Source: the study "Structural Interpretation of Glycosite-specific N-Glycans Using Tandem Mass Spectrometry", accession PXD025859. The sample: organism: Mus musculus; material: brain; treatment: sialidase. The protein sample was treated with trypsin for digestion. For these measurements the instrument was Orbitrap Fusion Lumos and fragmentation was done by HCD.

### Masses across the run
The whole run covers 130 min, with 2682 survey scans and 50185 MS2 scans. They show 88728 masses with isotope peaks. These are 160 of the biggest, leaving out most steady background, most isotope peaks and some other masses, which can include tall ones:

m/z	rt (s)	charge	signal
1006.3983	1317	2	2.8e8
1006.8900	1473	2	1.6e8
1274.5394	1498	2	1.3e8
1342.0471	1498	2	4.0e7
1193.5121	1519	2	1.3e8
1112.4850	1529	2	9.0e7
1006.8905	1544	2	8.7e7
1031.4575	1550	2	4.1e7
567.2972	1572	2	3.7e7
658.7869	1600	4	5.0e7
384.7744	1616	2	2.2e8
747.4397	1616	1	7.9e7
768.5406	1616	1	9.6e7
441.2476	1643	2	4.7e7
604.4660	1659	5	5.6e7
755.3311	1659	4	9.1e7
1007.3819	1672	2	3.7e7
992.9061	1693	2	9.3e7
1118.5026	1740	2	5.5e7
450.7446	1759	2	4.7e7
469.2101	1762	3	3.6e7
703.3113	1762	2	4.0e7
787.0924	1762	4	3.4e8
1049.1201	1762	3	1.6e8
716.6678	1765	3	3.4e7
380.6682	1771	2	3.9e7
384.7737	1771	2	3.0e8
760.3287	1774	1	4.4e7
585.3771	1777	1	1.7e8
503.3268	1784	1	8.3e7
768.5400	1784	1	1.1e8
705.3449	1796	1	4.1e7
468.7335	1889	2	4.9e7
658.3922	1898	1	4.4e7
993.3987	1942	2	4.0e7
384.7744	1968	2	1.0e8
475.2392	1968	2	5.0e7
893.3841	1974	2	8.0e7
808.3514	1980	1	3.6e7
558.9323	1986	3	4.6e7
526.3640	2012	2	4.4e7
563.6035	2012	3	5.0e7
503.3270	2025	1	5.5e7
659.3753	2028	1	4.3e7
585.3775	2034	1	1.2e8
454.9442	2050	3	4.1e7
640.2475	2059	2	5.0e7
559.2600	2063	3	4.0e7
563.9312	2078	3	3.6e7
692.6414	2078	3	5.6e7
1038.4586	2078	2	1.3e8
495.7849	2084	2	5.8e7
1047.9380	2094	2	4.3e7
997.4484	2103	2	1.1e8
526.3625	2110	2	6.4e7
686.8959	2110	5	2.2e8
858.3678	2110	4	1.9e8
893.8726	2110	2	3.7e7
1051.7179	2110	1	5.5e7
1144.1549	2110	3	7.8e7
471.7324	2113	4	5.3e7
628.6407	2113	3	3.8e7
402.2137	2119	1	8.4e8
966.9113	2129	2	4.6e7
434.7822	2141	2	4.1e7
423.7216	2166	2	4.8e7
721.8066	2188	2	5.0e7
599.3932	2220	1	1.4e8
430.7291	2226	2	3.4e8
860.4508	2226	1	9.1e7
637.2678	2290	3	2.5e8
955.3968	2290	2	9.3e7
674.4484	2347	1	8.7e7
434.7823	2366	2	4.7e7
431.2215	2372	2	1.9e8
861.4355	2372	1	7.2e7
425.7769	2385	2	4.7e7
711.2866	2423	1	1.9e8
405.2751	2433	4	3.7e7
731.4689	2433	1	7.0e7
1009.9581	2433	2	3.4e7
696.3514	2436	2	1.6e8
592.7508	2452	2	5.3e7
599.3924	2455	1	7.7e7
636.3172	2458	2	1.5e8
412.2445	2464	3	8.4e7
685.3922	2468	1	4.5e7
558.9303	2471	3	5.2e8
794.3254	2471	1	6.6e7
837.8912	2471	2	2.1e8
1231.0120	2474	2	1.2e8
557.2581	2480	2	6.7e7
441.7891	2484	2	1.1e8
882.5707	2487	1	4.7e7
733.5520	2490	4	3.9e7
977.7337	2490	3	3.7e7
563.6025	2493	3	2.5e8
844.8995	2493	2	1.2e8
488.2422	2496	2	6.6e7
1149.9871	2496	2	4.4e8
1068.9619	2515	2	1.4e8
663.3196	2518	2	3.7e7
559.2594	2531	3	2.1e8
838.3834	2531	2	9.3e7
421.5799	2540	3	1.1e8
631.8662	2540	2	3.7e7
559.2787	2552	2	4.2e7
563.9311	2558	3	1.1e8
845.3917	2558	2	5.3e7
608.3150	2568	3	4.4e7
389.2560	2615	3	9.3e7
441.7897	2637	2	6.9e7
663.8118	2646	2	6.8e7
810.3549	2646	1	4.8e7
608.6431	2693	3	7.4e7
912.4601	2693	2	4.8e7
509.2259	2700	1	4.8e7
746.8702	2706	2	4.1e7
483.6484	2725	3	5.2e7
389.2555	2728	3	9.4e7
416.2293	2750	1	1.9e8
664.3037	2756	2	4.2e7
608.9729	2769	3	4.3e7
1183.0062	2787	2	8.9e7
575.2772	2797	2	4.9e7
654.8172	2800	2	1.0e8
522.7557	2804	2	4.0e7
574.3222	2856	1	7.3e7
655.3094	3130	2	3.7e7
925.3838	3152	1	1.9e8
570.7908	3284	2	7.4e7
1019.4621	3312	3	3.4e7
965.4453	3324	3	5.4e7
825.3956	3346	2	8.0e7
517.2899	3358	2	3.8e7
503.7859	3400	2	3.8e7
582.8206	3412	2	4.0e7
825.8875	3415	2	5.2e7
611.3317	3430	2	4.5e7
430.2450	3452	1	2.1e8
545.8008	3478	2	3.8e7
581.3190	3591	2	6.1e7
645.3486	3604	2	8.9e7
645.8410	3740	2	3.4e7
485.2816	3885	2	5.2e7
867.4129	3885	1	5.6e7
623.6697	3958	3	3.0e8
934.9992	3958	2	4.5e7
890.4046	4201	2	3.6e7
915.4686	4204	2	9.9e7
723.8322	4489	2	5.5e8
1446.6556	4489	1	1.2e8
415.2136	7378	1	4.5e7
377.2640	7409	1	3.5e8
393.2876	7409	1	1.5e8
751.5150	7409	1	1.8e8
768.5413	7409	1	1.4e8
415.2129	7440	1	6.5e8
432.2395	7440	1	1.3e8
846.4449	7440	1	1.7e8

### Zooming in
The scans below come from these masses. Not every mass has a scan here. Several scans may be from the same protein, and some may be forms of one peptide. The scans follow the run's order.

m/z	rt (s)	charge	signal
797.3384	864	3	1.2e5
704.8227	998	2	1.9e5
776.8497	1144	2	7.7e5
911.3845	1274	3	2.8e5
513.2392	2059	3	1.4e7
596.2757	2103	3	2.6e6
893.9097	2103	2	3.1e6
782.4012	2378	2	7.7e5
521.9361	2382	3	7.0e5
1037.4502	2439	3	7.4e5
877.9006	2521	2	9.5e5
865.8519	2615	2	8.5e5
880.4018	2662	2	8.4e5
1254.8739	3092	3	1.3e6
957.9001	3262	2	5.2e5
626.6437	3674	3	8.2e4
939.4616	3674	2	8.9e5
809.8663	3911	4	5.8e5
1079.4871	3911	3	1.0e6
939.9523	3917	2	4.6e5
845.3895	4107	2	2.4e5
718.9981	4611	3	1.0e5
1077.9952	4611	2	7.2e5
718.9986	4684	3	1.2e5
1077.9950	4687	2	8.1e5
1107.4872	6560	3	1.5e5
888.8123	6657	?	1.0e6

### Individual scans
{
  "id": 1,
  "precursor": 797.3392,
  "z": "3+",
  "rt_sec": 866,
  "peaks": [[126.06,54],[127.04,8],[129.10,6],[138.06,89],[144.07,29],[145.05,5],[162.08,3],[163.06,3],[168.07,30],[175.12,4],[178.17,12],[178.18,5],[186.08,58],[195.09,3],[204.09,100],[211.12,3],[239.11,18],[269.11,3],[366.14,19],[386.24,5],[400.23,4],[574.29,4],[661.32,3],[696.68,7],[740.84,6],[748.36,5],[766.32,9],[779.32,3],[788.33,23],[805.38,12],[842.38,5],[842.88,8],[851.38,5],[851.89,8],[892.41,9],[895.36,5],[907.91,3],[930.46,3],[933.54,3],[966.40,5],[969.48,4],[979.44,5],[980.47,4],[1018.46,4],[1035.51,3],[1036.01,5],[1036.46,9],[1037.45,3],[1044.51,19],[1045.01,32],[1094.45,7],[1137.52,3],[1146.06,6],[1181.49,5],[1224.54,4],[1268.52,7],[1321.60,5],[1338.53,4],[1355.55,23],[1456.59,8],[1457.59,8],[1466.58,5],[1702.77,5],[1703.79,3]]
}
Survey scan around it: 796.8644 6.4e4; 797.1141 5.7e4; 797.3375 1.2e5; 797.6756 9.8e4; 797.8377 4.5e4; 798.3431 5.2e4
Sequence: SSSSGSGSGSGSGSPSTGSSGSSSSPGAR
Match confidence: 90%
Fragment matches:
ion	m/z
y9	805.38
y10	892.41
y12	1036.46
y15	1321.60
y8	748.36
y11	979.44
y1	175.12
y6	574.29
y12-H2O	1018.46
y14	1224.54
y4	400.23
y7	661.32
y13	1137.52

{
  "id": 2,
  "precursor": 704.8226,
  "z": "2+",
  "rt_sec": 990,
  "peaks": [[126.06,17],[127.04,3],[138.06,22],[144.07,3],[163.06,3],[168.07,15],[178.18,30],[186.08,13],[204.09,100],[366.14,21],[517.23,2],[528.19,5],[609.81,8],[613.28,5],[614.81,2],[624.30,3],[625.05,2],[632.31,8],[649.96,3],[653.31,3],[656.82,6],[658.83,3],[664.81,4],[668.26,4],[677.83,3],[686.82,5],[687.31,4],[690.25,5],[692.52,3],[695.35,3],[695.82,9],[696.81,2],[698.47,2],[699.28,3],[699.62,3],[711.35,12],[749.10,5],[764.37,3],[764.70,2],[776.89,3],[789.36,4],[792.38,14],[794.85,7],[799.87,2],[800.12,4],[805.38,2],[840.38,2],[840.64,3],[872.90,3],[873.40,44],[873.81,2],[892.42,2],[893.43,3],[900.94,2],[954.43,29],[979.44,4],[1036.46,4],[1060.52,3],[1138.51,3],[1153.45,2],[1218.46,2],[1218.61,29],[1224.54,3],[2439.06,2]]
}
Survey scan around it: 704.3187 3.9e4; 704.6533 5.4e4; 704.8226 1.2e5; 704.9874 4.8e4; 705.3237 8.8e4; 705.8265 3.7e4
Compared with scan 1, the neutral mass is about 981.37 Da lighter. Recurring here: that scan's y9, y10, y11, y12 and y14.
Sequence: SPSTGSSGSSSSPGAR
Match confidence: 80%
Fragment matches:
ion	m/z
precursor-H2O++	695.82
y12	1036.46
y11	979.44
y14	1224.54
y10	892.42
b6	517.23
y9	805.38

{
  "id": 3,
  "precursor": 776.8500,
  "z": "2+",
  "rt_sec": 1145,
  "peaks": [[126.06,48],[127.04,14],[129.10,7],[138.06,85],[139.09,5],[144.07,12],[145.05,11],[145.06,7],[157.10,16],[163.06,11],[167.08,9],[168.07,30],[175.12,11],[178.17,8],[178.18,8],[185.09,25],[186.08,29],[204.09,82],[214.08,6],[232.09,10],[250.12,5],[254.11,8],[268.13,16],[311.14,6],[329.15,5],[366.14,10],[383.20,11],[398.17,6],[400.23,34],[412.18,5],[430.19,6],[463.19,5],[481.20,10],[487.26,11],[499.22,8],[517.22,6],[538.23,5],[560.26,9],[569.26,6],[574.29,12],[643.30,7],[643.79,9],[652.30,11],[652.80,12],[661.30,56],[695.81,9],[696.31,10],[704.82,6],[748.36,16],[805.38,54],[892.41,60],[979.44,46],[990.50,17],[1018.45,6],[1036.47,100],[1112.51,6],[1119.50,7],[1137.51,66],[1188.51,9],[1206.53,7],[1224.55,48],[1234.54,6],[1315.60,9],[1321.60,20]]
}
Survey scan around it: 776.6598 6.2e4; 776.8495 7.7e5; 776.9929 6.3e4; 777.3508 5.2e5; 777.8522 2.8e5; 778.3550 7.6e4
Relative to scan 1, this peptide measures about 837.31 Da lighter. Shared peaks include scan 1's y8, y9, y10, y11, y12, y13, y14 and y15.
Sequence: SGSPSTGSSGSSSSPGAR
Match confidence: 99%
Fragment matches:
ion	m/z
y12	1036.47
y13	1137.51
y10	892.41
y15++	661.30
y9	805.38
y14	1224.55
y11	979.44
y4	400.23
SP internal	185.09
y15	1321.60
SP-CO internal	157.10
y8	748.36
y6	574.29
y15-H2O++ isotope	652.80
y5	487.26
y1	175.12
y15-H2O++	652.30
y4-NH3	383.20
b3	232.09
y16-H2O++ isotope	696.31
SP-H2O internal	167.08
y16-H2O++	695.81
y13-H2O++	560.26
b6-H2O	499.22
y13-H2O	1119.50
b2	145.06
y14-H2O	1206.53
y12-H2O	1018.45
y13++	569.26
b6	517.22
y16++	704.82
b4-H2O	311.14
b3-H2O	214.08
PSTGS internal	430.19
b5-H2O	398.17
b4	329.15

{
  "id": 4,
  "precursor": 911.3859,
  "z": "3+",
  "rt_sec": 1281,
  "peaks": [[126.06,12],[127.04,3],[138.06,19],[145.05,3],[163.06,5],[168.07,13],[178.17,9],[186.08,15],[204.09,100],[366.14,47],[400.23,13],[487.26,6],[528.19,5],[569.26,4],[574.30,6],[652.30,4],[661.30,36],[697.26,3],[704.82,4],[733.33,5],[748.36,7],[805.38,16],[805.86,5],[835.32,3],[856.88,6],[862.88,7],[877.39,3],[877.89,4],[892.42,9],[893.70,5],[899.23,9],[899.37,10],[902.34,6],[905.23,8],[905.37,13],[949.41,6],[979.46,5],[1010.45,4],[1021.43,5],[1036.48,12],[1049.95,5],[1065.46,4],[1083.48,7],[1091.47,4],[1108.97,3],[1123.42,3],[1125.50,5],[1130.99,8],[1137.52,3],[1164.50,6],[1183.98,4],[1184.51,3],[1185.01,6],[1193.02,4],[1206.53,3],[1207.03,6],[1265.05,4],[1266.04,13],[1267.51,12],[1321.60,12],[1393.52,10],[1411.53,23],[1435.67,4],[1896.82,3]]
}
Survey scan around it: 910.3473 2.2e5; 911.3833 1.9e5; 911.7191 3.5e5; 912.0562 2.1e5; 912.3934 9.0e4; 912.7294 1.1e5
Relative to scan 1, the neutral mass is about 342.14 Da heavier. The peaks in common include scan 1's y4, y6, y8, y9, y10, y13 and y15.
Sequence: GGGGNSSSSGSGSGSGSGSPSTGSSGSSSSPGAR
Match confidence: 90%
Fragment matches:
ion	m/z
y15++	661.30
b19	1411.53
y9	805.38
y4	400.23
precursor-H2O+++	905.37
y15	1321.60
b19-H2O	1393.52
y10	892.42
y8	748.36
y6	574.30
y23++	949.41
y5	487.26
y25++	1021.43
y17++	733.33
y15-H2O++	652.30
y16++	704.82
y21++ isotope	877.89
y13++	569.26
y14-H2O	1206.53
y21++	877.39
b11	835.32
b15	1123.42
y13	1137.52

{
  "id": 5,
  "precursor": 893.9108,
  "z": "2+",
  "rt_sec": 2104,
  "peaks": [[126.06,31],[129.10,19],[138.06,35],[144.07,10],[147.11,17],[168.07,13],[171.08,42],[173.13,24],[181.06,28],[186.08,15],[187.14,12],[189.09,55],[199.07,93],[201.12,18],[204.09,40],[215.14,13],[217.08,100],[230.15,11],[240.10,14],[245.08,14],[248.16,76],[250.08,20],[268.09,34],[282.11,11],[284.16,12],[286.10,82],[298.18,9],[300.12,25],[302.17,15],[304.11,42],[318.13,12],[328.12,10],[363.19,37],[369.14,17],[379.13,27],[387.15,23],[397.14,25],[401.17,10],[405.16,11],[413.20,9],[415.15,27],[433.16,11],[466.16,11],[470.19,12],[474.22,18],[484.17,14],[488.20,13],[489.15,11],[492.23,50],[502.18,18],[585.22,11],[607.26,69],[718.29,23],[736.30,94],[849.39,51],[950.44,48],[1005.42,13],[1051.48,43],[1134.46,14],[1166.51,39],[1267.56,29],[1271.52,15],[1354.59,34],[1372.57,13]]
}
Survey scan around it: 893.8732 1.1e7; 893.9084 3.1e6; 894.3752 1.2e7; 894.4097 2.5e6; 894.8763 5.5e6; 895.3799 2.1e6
Sequence: TVTLTHEAERPDSSED
Match confidence: 90%
Fragment matches:
ion	m/z
a2	173.13
b2	201.12
b3	302.17
y11	1271.52
y10	1134.46
y2-H2O	245.08
y9	1005.42
y12	1372.57
b3-H2O	284.16

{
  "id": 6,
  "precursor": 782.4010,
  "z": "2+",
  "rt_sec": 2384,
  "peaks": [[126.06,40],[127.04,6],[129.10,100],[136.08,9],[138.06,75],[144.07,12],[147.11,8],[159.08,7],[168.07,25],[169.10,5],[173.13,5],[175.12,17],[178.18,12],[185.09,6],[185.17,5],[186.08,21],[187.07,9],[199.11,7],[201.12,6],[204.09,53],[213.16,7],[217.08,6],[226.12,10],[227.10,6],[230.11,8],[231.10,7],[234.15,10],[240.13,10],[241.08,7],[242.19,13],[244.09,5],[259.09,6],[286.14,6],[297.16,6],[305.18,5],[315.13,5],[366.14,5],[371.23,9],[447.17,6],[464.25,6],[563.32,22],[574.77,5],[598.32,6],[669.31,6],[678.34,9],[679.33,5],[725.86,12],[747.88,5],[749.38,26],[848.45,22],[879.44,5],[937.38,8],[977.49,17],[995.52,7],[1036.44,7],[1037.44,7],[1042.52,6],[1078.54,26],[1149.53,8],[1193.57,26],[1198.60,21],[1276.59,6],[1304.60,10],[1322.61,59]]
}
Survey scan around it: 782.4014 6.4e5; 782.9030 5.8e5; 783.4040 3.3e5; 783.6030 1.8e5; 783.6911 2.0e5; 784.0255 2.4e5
Sequence: LKEDTQ(+0.98)VADVTTSR
Match confidence: 99%
Fragment matches:
ion	m/z
y12	1322.61
y7	749.38
y10	1078.54
y11	1193.57
y5	563.32
y8	848.45
y1	175.12
y9	977.49
b2	242.19
y13++	725.86
y12-H2O	1304.60
y6	678.34
b3	371.23
y4	464.25
VAD internal	286.14

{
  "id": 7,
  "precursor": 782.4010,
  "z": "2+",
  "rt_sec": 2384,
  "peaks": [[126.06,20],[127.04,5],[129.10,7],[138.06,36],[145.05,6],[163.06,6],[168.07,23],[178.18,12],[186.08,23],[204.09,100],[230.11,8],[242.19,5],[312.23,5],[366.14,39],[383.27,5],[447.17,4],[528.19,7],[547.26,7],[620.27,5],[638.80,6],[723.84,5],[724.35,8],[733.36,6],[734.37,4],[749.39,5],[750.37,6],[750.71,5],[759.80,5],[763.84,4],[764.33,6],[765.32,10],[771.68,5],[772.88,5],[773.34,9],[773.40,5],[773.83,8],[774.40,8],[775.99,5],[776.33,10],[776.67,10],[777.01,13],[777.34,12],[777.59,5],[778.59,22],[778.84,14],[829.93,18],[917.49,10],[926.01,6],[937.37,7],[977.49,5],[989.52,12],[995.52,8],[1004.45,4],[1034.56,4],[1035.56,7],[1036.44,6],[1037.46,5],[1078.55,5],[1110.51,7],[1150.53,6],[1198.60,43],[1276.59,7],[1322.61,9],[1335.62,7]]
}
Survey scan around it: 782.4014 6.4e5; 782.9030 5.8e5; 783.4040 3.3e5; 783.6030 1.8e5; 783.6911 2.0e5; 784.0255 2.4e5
Sequence: LKEDTQ(+0.98)VADVTTSR
Match confidence: 35%
Fragment matches:
ion	m/z
y12	1322.61
precursor-H2O++	773.40
y7	749.39
y10	1078.55
b2	242.19
y9	977.49

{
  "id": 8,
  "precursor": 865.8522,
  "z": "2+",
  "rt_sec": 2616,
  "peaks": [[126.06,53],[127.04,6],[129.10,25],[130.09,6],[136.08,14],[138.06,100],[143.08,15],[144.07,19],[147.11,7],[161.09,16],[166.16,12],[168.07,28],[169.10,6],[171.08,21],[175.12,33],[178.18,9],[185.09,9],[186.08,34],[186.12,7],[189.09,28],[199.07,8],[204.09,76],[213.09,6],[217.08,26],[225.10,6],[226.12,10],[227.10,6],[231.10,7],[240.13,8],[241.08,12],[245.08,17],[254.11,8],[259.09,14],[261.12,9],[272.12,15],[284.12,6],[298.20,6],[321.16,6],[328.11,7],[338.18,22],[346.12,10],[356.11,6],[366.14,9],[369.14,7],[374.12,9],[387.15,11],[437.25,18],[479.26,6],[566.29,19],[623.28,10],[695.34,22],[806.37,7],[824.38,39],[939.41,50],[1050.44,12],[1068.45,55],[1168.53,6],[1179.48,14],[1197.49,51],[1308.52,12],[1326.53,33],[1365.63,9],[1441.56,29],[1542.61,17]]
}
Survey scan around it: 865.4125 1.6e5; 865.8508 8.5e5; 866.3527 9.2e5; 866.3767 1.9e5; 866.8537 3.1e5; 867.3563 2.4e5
Sequence: STTDEEEDEEEVYR
Match confidence: 99%
Fragment matches:
ion	m/z
y8	1068.45
y9	1197.49
y7	939.41
y6	824.38
y1	175.12
y10	1326.53
y11	1441.56
b2	189.09
TD internal	217.08
y2	338.18
y5	695.34
b2-H2O	171.08
y4	566.29
y3	437.25
y12	1542.61
DE internal	245.08
a2	161.09
b3-H2O	272.12
Y immonium	136.08
y9-H2O	1179.48
EE internal	259.09
y10-H2O	1308.52
y8-H2O	1050.44
EE-H2O internal	241.08
b4-H2O	387.15
TDE internal	346.12
DEE internal	374.12
TD-H2O internal	199.07
TDE-H2O internal	328.11
y6-H2O	806.37
EE-CO internal	231.10
DEE-H2O internal	356.11
y2-NH3	321.16

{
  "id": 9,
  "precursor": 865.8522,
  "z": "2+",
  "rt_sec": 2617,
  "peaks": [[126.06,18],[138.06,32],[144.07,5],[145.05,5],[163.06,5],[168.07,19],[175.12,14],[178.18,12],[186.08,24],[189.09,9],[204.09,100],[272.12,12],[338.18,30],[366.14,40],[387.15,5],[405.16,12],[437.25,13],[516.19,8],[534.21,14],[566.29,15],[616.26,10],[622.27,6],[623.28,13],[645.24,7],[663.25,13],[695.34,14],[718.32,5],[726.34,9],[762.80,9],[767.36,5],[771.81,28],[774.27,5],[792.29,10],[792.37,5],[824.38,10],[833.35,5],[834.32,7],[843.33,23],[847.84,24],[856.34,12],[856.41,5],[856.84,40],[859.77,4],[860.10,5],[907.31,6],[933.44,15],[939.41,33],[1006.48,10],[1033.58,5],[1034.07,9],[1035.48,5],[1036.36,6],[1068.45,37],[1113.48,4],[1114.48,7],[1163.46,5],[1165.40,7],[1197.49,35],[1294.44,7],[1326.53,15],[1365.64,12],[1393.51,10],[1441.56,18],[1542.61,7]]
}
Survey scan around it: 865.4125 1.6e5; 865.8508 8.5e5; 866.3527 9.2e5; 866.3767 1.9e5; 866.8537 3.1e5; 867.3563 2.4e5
The same precursor as scan 8 and at about the same time. Recurring here: scan 8's y5, y6, y7, y8, y9, y10, y11 and y12.
Sequence: STTDEEEDEEEVYR
Match confidence: 99%
Fragment matches:
ion	m/z
precursor-H2O++	856.84
y8	1068.45
y9	1197.49
y7	939.41
y2	338.18
y12++	771.81
y11	1441.56
y10	1326.53
y4	566.29
y5	695.34
y1	175.12
b5	534.21
b6	663.25
y3	437.25
b3-H2O	272.12
b4	405.16
b7	792.29
b12	1393.51
y6	824.38
b2	189.09
y12-H2O++	762.80
b5-H2O	516.19
b10	1165.40
b11	1294.44
b6-H2O	645.24
y12	1542.61
b8	907.31
b9	1036.36
b4-H2O	387.15
b7-H2O	774.27

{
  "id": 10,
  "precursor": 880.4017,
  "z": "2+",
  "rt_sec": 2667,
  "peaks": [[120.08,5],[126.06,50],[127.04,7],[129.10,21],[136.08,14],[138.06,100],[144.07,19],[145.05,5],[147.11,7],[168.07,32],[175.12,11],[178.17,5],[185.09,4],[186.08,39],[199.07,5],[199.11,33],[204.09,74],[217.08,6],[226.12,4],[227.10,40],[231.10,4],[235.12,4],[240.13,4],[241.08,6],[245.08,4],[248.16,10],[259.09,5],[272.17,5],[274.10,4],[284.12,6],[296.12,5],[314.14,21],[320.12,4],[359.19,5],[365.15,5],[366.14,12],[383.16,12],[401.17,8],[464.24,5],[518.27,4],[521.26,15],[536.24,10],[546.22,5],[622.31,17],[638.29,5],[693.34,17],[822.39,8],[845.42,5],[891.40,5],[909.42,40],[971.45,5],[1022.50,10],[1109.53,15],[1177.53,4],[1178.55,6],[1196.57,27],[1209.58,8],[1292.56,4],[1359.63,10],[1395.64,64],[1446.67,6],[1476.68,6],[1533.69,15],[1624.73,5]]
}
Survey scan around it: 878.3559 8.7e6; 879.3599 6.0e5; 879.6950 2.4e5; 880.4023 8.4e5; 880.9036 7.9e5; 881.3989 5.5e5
Sequence: PESSYSSISEATGSETK
Match confidence: 99%
Fragment matches:
ion	m/z
b2	227.10
y9	909.42
a2	199.11
y12	1196.57
b3	314.14
y1-H2O	129.10
y6	622.31
y7	693.34
y5	521.26
y15	1533.69
y11	1109.53
Y immonium	136.08
b4-H2O	383.16
y10	1022.50
y2	248.16
y13	1359.63
y8	822.39
b4	401.17
y1	147.11
y12-H2O	1178.55
y14	1446.67
b3-H2O	296.12
y3-H2O	359.19
y9-H2O	891.40
y4	464.24
b5-H2O	546.22
GSE internal	274.10

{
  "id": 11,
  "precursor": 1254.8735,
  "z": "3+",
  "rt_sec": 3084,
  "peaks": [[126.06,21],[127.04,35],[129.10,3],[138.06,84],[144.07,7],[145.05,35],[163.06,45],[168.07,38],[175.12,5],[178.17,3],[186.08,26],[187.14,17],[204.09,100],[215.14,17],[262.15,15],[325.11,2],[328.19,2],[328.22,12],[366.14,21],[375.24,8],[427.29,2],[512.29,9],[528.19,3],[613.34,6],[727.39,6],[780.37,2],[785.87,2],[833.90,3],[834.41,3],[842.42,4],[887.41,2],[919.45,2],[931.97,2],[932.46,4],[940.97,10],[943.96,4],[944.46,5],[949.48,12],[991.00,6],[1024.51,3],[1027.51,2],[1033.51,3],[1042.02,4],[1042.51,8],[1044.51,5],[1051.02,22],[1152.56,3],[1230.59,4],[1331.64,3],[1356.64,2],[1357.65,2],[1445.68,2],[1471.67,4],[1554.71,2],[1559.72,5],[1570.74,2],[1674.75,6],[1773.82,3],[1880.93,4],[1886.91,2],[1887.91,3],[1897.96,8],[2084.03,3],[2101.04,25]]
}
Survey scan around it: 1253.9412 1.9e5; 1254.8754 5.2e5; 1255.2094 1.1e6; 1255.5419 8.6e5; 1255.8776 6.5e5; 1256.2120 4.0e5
Sequence: TILVDNNTWNNTHISR and an N-glycan of composition HexNAc2Hex9 (+1864.634 Da), position not fixed by the fragments
Match confidence: 90%
Fragment matches:
ion	m/z
HexNAc	204.09
HexNAc fragment	138.06
HexNAc-2H2O	168.07
HexNAc-H2O	186.08
Y1	2101.04
Y1++	1051.02
HexHexNAc	366.14
a2	187.14
b2	215.14
y2	262.15
b3	328.22
Y0++	949.48
y4	512.29
Y0	1897.96
y3	375.24
HexNAc fragment	144.07
y6	727.39
y5	613.34
y1	175.12
y14++	842.42
y12	1471.67
y14-NH3++ isotope	834.41
Y2++	1152.56
Hex2HexNAc	528.19
y14-NH3++	833.90
b4	427.29
LVD internal	328.19
y11 isotope	1357.65
y8	1027.51
y13++	785.87
y11	1356.64
y13	1570.74

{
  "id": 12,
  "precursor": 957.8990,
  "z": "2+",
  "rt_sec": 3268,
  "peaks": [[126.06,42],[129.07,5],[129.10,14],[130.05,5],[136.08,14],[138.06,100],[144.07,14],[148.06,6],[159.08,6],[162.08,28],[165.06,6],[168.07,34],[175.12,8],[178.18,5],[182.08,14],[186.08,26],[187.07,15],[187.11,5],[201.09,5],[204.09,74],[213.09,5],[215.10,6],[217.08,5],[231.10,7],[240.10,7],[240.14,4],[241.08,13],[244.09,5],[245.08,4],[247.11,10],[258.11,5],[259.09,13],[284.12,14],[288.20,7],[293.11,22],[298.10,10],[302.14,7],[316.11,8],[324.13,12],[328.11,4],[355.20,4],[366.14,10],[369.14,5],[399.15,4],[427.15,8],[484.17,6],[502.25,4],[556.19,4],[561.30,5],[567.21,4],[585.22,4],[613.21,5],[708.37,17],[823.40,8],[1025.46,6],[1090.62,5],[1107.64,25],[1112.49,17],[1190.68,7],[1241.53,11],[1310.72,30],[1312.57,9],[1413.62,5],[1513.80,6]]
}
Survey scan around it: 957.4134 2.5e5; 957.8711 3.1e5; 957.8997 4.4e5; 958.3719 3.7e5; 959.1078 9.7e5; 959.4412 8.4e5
Sequence: EQQ(+0.98)DTAESSDDFGSQ(+0.98)LR
Match confidence: 75%
Other contenders: EQ(+0.98)QDTAESSDDFGSQ(+0.98)LR, probability 25%
Positional isomers that this scan does not fully resolve.
Fragment matches (top candidate):
ion	m/z
y10	1112.49
y6	708.37
b2-NH3	241.08
y11	1241.53
y12	1312.57
y7	823.40
y1	175.12
b2-H2O	240.10
y2	288.20
y9	1025.46
b4-H2O	484.17
y13	1413.62
y5	561.30
b3-H2O	369.14
b2	258.11
b5-H2O	585.22

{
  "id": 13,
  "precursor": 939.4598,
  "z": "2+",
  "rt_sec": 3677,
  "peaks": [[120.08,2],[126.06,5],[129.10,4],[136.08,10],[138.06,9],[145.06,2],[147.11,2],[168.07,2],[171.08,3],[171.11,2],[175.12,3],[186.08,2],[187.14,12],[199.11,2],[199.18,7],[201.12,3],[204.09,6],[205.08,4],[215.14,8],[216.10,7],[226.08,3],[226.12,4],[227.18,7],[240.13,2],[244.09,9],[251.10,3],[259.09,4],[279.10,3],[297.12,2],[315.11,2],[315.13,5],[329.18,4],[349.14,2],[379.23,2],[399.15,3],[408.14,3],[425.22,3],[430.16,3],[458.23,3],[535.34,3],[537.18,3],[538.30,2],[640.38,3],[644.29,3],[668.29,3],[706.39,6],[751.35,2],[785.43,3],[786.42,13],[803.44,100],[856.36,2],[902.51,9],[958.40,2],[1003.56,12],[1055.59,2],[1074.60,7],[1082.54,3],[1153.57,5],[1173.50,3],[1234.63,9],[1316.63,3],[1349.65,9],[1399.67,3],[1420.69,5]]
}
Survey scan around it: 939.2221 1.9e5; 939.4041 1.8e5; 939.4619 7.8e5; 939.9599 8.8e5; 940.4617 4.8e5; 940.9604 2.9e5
Sequence: TLNEADC(+57.02)ATVPPAIRSY
Match confidence: 99%
Fragment matches:
ion	m/z
y7	803.44
y7-NH3	786.42
a2	187.14
y9	1003.56
Y immonium	136.08
y8	902.51
NE internal	244.09
y12	1349.65
y11	1234.63
b2	215.14
y10	1074.60
NE-CO internal	216.10
y6	706.39
y13	1420.69
NEA internal	315.13
b3	329.18
y3	425.22
y2-H2O	251.10
PPAIR internal	535.34
b4	458.23
y7-H2O	785.43
TV internal	201.12
NE-H2O internal	226.08
NEAD internal	430.16
b6	644.29
y4	538.30
b9-H2O	958.40
PPAI internal	379.23
NEA-H2O internal	297.12

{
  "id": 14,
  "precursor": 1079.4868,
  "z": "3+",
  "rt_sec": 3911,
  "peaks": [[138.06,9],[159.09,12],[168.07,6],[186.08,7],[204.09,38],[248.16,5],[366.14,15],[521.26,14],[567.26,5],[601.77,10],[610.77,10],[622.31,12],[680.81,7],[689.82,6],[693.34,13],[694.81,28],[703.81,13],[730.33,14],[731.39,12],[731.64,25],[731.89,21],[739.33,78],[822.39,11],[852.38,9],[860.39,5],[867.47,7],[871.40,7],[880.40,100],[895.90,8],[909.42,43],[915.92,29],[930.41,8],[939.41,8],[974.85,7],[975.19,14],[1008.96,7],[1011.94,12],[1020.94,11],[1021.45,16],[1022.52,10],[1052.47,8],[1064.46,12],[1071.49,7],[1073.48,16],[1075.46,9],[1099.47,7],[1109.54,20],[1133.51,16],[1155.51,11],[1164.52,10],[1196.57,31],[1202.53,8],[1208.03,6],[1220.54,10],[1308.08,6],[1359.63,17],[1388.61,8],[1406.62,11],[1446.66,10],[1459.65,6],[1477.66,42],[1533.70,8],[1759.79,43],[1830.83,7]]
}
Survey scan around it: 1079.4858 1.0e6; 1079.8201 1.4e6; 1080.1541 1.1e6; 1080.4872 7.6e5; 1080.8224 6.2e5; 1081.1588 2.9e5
Compared with scan 10, the neutral mass is about 1476.65 Da heavier. Shared peaks include scan 10's y7, y8, y9, y11, y12, y13, y14 and y15.
Sequence: EHEHVVEC(+57.02)ISWAPESSYSSISEATGSETK
Match confidence: 98%
Fragment matches:
ion	m/z
y17++	880.40
b12++	739.33
y9	909.42
y17	1759.79
b12	1477.66
y12	1196.57
y18++	915.92
b11-H2O++	694.81
y11	1109.54
y13	1359.63
b9	1133.51
precursor-H2O+++	1073.48
b17++ isotope	1021.45
b12-H2O++	730.33
y5	521.26
y7	693.34
b11++	703.81
y6	622.31
b17-H2O++	1011.94
b18++	1064.46
W immonium	159.09
b20-H2O++	1155.51
y8	822.39
b17++	1020.94
b11	1406.62
b10-H2O++	601.77
b10++	610.77
b10	1220.54
y14	1446.66
b20++	1164.52
b14++	852.38
b10-H2O	1202.53
b15++	895.90
b16-H2O++	930.41
b11-H2O	1388.61
y15	1533.70
y20++	1052.47
b16++	939.41
y18	1830.83
y19++	1008.96
y17-H2O++	871.40
b23++	1308.08
b21++	1208.03
b12-H2O	1459.65
y2	248.16
b7	860.39
b9++	567.26

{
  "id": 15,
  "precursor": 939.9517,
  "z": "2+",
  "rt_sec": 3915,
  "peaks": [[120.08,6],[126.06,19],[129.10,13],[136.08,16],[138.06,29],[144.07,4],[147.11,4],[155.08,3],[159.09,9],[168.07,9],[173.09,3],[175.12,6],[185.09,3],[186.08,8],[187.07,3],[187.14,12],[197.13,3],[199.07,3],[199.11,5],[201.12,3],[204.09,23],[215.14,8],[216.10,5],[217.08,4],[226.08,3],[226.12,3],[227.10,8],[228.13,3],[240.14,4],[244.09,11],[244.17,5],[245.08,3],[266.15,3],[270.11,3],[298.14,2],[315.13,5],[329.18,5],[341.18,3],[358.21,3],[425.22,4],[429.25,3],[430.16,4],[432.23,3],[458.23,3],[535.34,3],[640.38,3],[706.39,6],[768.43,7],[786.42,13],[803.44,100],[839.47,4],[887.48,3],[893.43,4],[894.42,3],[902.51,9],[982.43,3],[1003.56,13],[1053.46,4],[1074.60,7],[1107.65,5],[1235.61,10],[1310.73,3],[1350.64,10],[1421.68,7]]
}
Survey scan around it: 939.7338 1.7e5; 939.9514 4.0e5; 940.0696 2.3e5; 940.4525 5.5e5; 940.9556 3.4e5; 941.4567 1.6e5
Sequence: not identified

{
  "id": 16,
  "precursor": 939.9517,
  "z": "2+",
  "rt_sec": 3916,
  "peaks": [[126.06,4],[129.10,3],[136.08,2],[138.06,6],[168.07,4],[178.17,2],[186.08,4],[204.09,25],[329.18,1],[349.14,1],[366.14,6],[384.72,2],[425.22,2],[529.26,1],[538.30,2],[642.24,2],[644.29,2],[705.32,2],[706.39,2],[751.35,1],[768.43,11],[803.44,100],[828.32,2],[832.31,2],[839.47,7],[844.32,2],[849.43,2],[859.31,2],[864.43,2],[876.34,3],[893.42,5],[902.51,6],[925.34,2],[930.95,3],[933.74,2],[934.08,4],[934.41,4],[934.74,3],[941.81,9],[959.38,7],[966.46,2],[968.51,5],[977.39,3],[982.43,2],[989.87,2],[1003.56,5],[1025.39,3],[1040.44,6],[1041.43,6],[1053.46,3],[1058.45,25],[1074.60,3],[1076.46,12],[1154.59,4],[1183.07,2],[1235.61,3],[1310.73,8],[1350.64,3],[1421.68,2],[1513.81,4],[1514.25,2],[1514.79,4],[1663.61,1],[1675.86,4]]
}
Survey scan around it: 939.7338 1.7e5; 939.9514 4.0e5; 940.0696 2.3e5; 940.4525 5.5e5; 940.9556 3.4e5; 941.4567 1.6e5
Sequence: none found

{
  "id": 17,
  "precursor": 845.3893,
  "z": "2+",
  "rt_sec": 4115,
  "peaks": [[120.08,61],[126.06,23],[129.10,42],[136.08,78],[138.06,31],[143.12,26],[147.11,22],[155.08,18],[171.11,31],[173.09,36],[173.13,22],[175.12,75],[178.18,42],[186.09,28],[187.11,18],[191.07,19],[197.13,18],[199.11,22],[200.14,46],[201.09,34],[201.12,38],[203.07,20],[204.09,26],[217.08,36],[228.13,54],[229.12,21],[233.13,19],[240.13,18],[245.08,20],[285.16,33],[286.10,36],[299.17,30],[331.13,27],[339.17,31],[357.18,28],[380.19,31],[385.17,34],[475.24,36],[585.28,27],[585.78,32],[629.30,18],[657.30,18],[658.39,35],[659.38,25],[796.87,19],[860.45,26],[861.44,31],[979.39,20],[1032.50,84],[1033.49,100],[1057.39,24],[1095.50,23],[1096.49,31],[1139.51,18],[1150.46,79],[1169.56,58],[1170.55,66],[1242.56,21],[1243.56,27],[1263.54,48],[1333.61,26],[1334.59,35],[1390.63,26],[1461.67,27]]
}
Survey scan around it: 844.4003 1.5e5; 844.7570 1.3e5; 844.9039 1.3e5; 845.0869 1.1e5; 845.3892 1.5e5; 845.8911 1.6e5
Sequence: GINAALGNMEEDNWR
Match confidence: 99%
Fragment matches:
ion	m/z
y9	1150.46
y1	175.12
y10	1263.54
y3	475.24
y11	1334.59
b3	285.16
b2	171.11
b4-NH3	339.17
a2	143.12
y7	979.39

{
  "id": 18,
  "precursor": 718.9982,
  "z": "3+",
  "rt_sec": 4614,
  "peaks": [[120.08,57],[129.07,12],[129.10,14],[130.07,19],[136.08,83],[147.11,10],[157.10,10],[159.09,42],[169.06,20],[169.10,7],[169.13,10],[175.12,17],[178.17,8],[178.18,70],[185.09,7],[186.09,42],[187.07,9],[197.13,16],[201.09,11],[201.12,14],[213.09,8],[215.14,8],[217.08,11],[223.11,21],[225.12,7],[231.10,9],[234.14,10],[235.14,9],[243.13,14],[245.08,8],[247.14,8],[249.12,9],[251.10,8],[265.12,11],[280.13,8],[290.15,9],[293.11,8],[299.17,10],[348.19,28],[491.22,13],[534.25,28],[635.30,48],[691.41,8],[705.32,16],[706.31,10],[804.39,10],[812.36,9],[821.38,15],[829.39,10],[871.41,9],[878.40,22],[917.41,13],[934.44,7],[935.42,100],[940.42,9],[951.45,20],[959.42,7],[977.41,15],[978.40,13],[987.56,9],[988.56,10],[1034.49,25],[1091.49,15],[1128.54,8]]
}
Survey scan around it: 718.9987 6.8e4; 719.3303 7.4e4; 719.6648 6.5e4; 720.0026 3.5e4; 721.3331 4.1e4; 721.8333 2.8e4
Sequence: GQIEEAGWSYVGGWTGQ(+0.98)GGSK
Match confidence: 98%
Fragment matches:
ion	m/z
y10	935.42
Y immonium	136.08
y7	635.30
b2	186.09
W immonium	159.09
y6	534.25
y4	348.19
y11	1034.49
y9	878.40
SY-CO internal	223.11
b2-NH3	169.06
y8	821.38
IE internal	243.13
y1-H2O	129.10
y10-H2O	917.41
AG internal	129.07
EA internal	201.09
y2	234.14
b3	299.17
VG internal	157.10
y1	147.11
b9-H2O	940.42
GQ(+0.98) internal	187.07
SY internal	251.10
IE-CO internal	215.14
IE-H2O internal	225.12

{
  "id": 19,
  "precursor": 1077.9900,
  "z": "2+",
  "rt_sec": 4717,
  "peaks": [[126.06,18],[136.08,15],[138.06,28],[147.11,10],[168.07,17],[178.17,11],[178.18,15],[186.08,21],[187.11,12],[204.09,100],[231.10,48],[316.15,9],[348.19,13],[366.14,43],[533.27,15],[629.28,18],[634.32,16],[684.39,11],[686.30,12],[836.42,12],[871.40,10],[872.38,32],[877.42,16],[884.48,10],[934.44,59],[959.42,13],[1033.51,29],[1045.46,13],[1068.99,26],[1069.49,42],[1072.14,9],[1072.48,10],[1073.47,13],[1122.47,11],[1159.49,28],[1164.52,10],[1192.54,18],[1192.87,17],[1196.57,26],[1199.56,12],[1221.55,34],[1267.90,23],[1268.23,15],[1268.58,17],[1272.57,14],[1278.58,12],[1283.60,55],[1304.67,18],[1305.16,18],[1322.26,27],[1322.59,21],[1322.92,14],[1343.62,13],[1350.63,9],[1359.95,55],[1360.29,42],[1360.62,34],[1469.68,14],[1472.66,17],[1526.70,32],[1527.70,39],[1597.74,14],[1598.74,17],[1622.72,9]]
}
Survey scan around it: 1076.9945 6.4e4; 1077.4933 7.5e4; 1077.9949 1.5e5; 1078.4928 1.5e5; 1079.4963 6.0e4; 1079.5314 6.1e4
Sequence: GQ(+0.98)IEEAGWSYVGGWTGQGGSK
Match confidence: 95%
Fragment matches:
ion	m/z
y10	934.44
y13	1283.60
precursor-H2O++ isotope	1069.49
y15 isotope	1527.70
b11	1221.55
y15	1526.70
b8	872.38
y11	1033.51
precursor-H2O++	1068.99
y12	1196.57
b6	629.28
y16 isotope	1598.74
y9	877.42
y7	634.32
Y immonium	136.08
y6	533.27
y16	1597.74
y14	1469.68
b9	959.42
y4	348.19
b7	686.30
b12	1278.58
b10	1122.47
y1	147.11
b15	1622.72

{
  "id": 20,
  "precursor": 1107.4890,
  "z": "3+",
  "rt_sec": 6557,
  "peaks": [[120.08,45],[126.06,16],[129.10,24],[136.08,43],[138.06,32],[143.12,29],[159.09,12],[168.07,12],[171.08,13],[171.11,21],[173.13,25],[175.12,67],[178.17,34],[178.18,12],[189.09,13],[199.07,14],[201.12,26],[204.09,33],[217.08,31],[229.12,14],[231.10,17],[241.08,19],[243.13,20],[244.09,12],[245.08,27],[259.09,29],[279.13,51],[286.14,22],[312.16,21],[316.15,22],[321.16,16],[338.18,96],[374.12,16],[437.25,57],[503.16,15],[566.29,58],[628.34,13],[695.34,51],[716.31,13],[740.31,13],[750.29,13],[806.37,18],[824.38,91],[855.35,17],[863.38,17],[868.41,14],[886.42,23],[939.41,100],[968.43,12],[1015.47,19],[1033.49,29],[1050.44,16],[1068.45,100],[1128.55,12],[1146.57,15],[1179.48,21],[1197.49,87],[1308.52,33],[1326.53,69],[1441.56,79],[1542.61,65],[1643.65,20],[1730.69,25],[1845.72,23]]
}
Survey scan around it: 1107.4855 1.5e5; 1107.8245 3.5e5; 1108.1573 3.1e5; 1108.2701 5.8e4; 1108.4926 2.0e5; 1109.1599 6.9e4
Against scan 8, this peptide measures about 1589.76 Da heavier. Recurring here: that scan's y5, y6, y7, y8, y9, y10, y11 and y12.
Sequence: GLLGDATEEFIESLDSTTDEEEDEEEVYR
Match confidence: 99%
Fragment matches:
ion	m/z
y7	939.41
y8	1068.45
y2	338.18
y6	824.38
y9	1197.49
y11	1441.56
y10	1326.53
y1	175.12
y12	1542.61
y4	566.29
y3	437.25
y5	695.34
F immonium	120.08
Y immonium	136.08
y10-H2O	1308.52
ES internal	217.08
EE internal	259.09
b10	1033.49
a2	143.12
DE internal	245.08
SL internal	201.12
SL-CO internal	173.13
y14	1730.69
b9	886.42
y15	1845.72
SLD internal	316.15
LGD internal	286.14
y9-H2O	1179.48
b2	171.11
IE internal	243.13
y13	1643.65
EE-H2O internal	241.08
b10-H2O	1015.47
y6-H2O	806.37
TE internal	231.10
y8-H2O	1050.44
y2-NH3	321.16
DEE internal	374.12
DEEE internal	503.16
b11	1146.57
ES-H2O internal	199.07
LD internal	229.12
b9-H2O	868.41
b7	628.34
ST internal	189.09
ST-H2O internal	171.08
GDA internal	244.09
b11-H2O	1128.55

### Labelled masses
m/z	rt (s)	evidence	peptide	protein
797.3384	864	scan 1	SSSSGSGSGSGSGSPSTGSSGSSSSPGAR	Asph
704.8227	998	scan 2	SPSTGSSGSSSSPGAR (uncertain)	Asph, if the peptide is right
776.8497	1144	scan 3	SGSPSTGSSGSSSSPGAR	Asph
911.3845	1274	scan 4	GGGGNSSSSGSGSGSGSGSPSTGSSGSSSSPGAR	Asph
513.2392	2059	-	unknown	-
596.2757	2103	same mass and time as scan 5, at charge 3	TVTLTHEAERPDSSED	Tnpo2
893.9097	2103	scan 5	TVTLTHEAERPDSSED	Tnpo2
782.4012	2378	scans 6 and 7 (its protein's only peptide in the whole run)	LKEDTQ(+0.98)VADVTTSR	Fasn (rests on one peptide)
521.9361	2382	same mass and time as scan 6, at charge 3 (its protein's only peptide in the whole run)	LKEDTQ(+0.98)VADVTTSR	Fasn (rests on one peptide)
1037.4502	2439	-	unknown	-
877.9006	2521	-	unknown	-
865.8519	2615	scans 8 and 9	STTDEEEDEEEVYR	Ubr4
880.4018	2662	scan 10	PESSYSSISEATGSETK	Pafah1b1
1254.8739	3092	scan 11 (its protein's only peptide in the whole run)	TILVDNNTWNNTHISR with an N-glycan of composition HexNAc2Hex9 (+1864.634 Da); the site is not settled	Stt3a (rests on one peptide)
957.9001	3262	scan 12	EQQ(+0.98)DTAESSDDFGSQ(+0.98)LR (site uncertain)	Bsn
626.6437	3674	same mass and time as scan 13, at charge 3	TLNEADC(+57.02)ATVPPAIRSY	Sdha
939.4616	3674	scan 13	TLNEADC(+57.02)ATVPPAIRSY	Sdha
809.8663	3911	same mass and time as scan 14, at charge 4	EHEHVVEC(+57.02)ISWAPESSYSSISEATGSETK	Pafah1b1
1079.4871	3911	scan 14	EHEHVVEC(+57.02)ISWAPESSYSSISEATGSETK	Pafah1b1
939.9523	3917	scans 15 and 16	unknown	-
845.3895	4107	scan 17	GINAALGNMEEDNWR	Sdha
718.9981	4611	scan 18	GQIEEAGWSYVGGWTGQ(+0.98)GGSK	Pfkm
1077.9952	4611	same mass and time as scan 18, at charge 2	GQIEEAGWSYVGGWTGQ(+0.98)GGSK	Pfkm
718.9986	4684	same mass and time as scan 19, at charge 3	GQ(+0.98)IEEAGWSYVGGWTGQGGSK	Pfkm
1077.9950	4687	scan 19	GQ(+0.98)IEEAGWSYVGGWTGQGGSK	Pfkm
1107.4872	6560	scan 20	GLLGDATEEFIESLDSTTDEEEDEEEVYR	Ubr4
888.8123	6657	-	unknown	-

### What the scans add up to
- Scans 1, 3 and 4: 3 peptides of Aspartyl/asparaginyl beta-hydroxylase (Asph, Q8BSY0). These scans cover residues 9-42 of its 741 residues. Scan 2 may belong here too.
- Scans 8, 9 and 20: 2 peptides of E3 ubiquitin-protein ligase UBR4 (Ubr4, A2AN08). These scans cover residues 4443-4471 of its 5180 residues.
- Scans 10 and 14: 2 peptides of Platelet-activating factor acetylhydrolase IB subunit beta (Pafah1b1, P63005). These scans cover residues 274-302 of its 410 residues.
- Scans 13 and 17: 2 peptides of Succinate dehydrogenase [ubiquinone] flavoprotein subunit, mitochondrial (Sdha, Q8K2B3). These scans cover residues 106-120 and 648-664 of its 664 residues.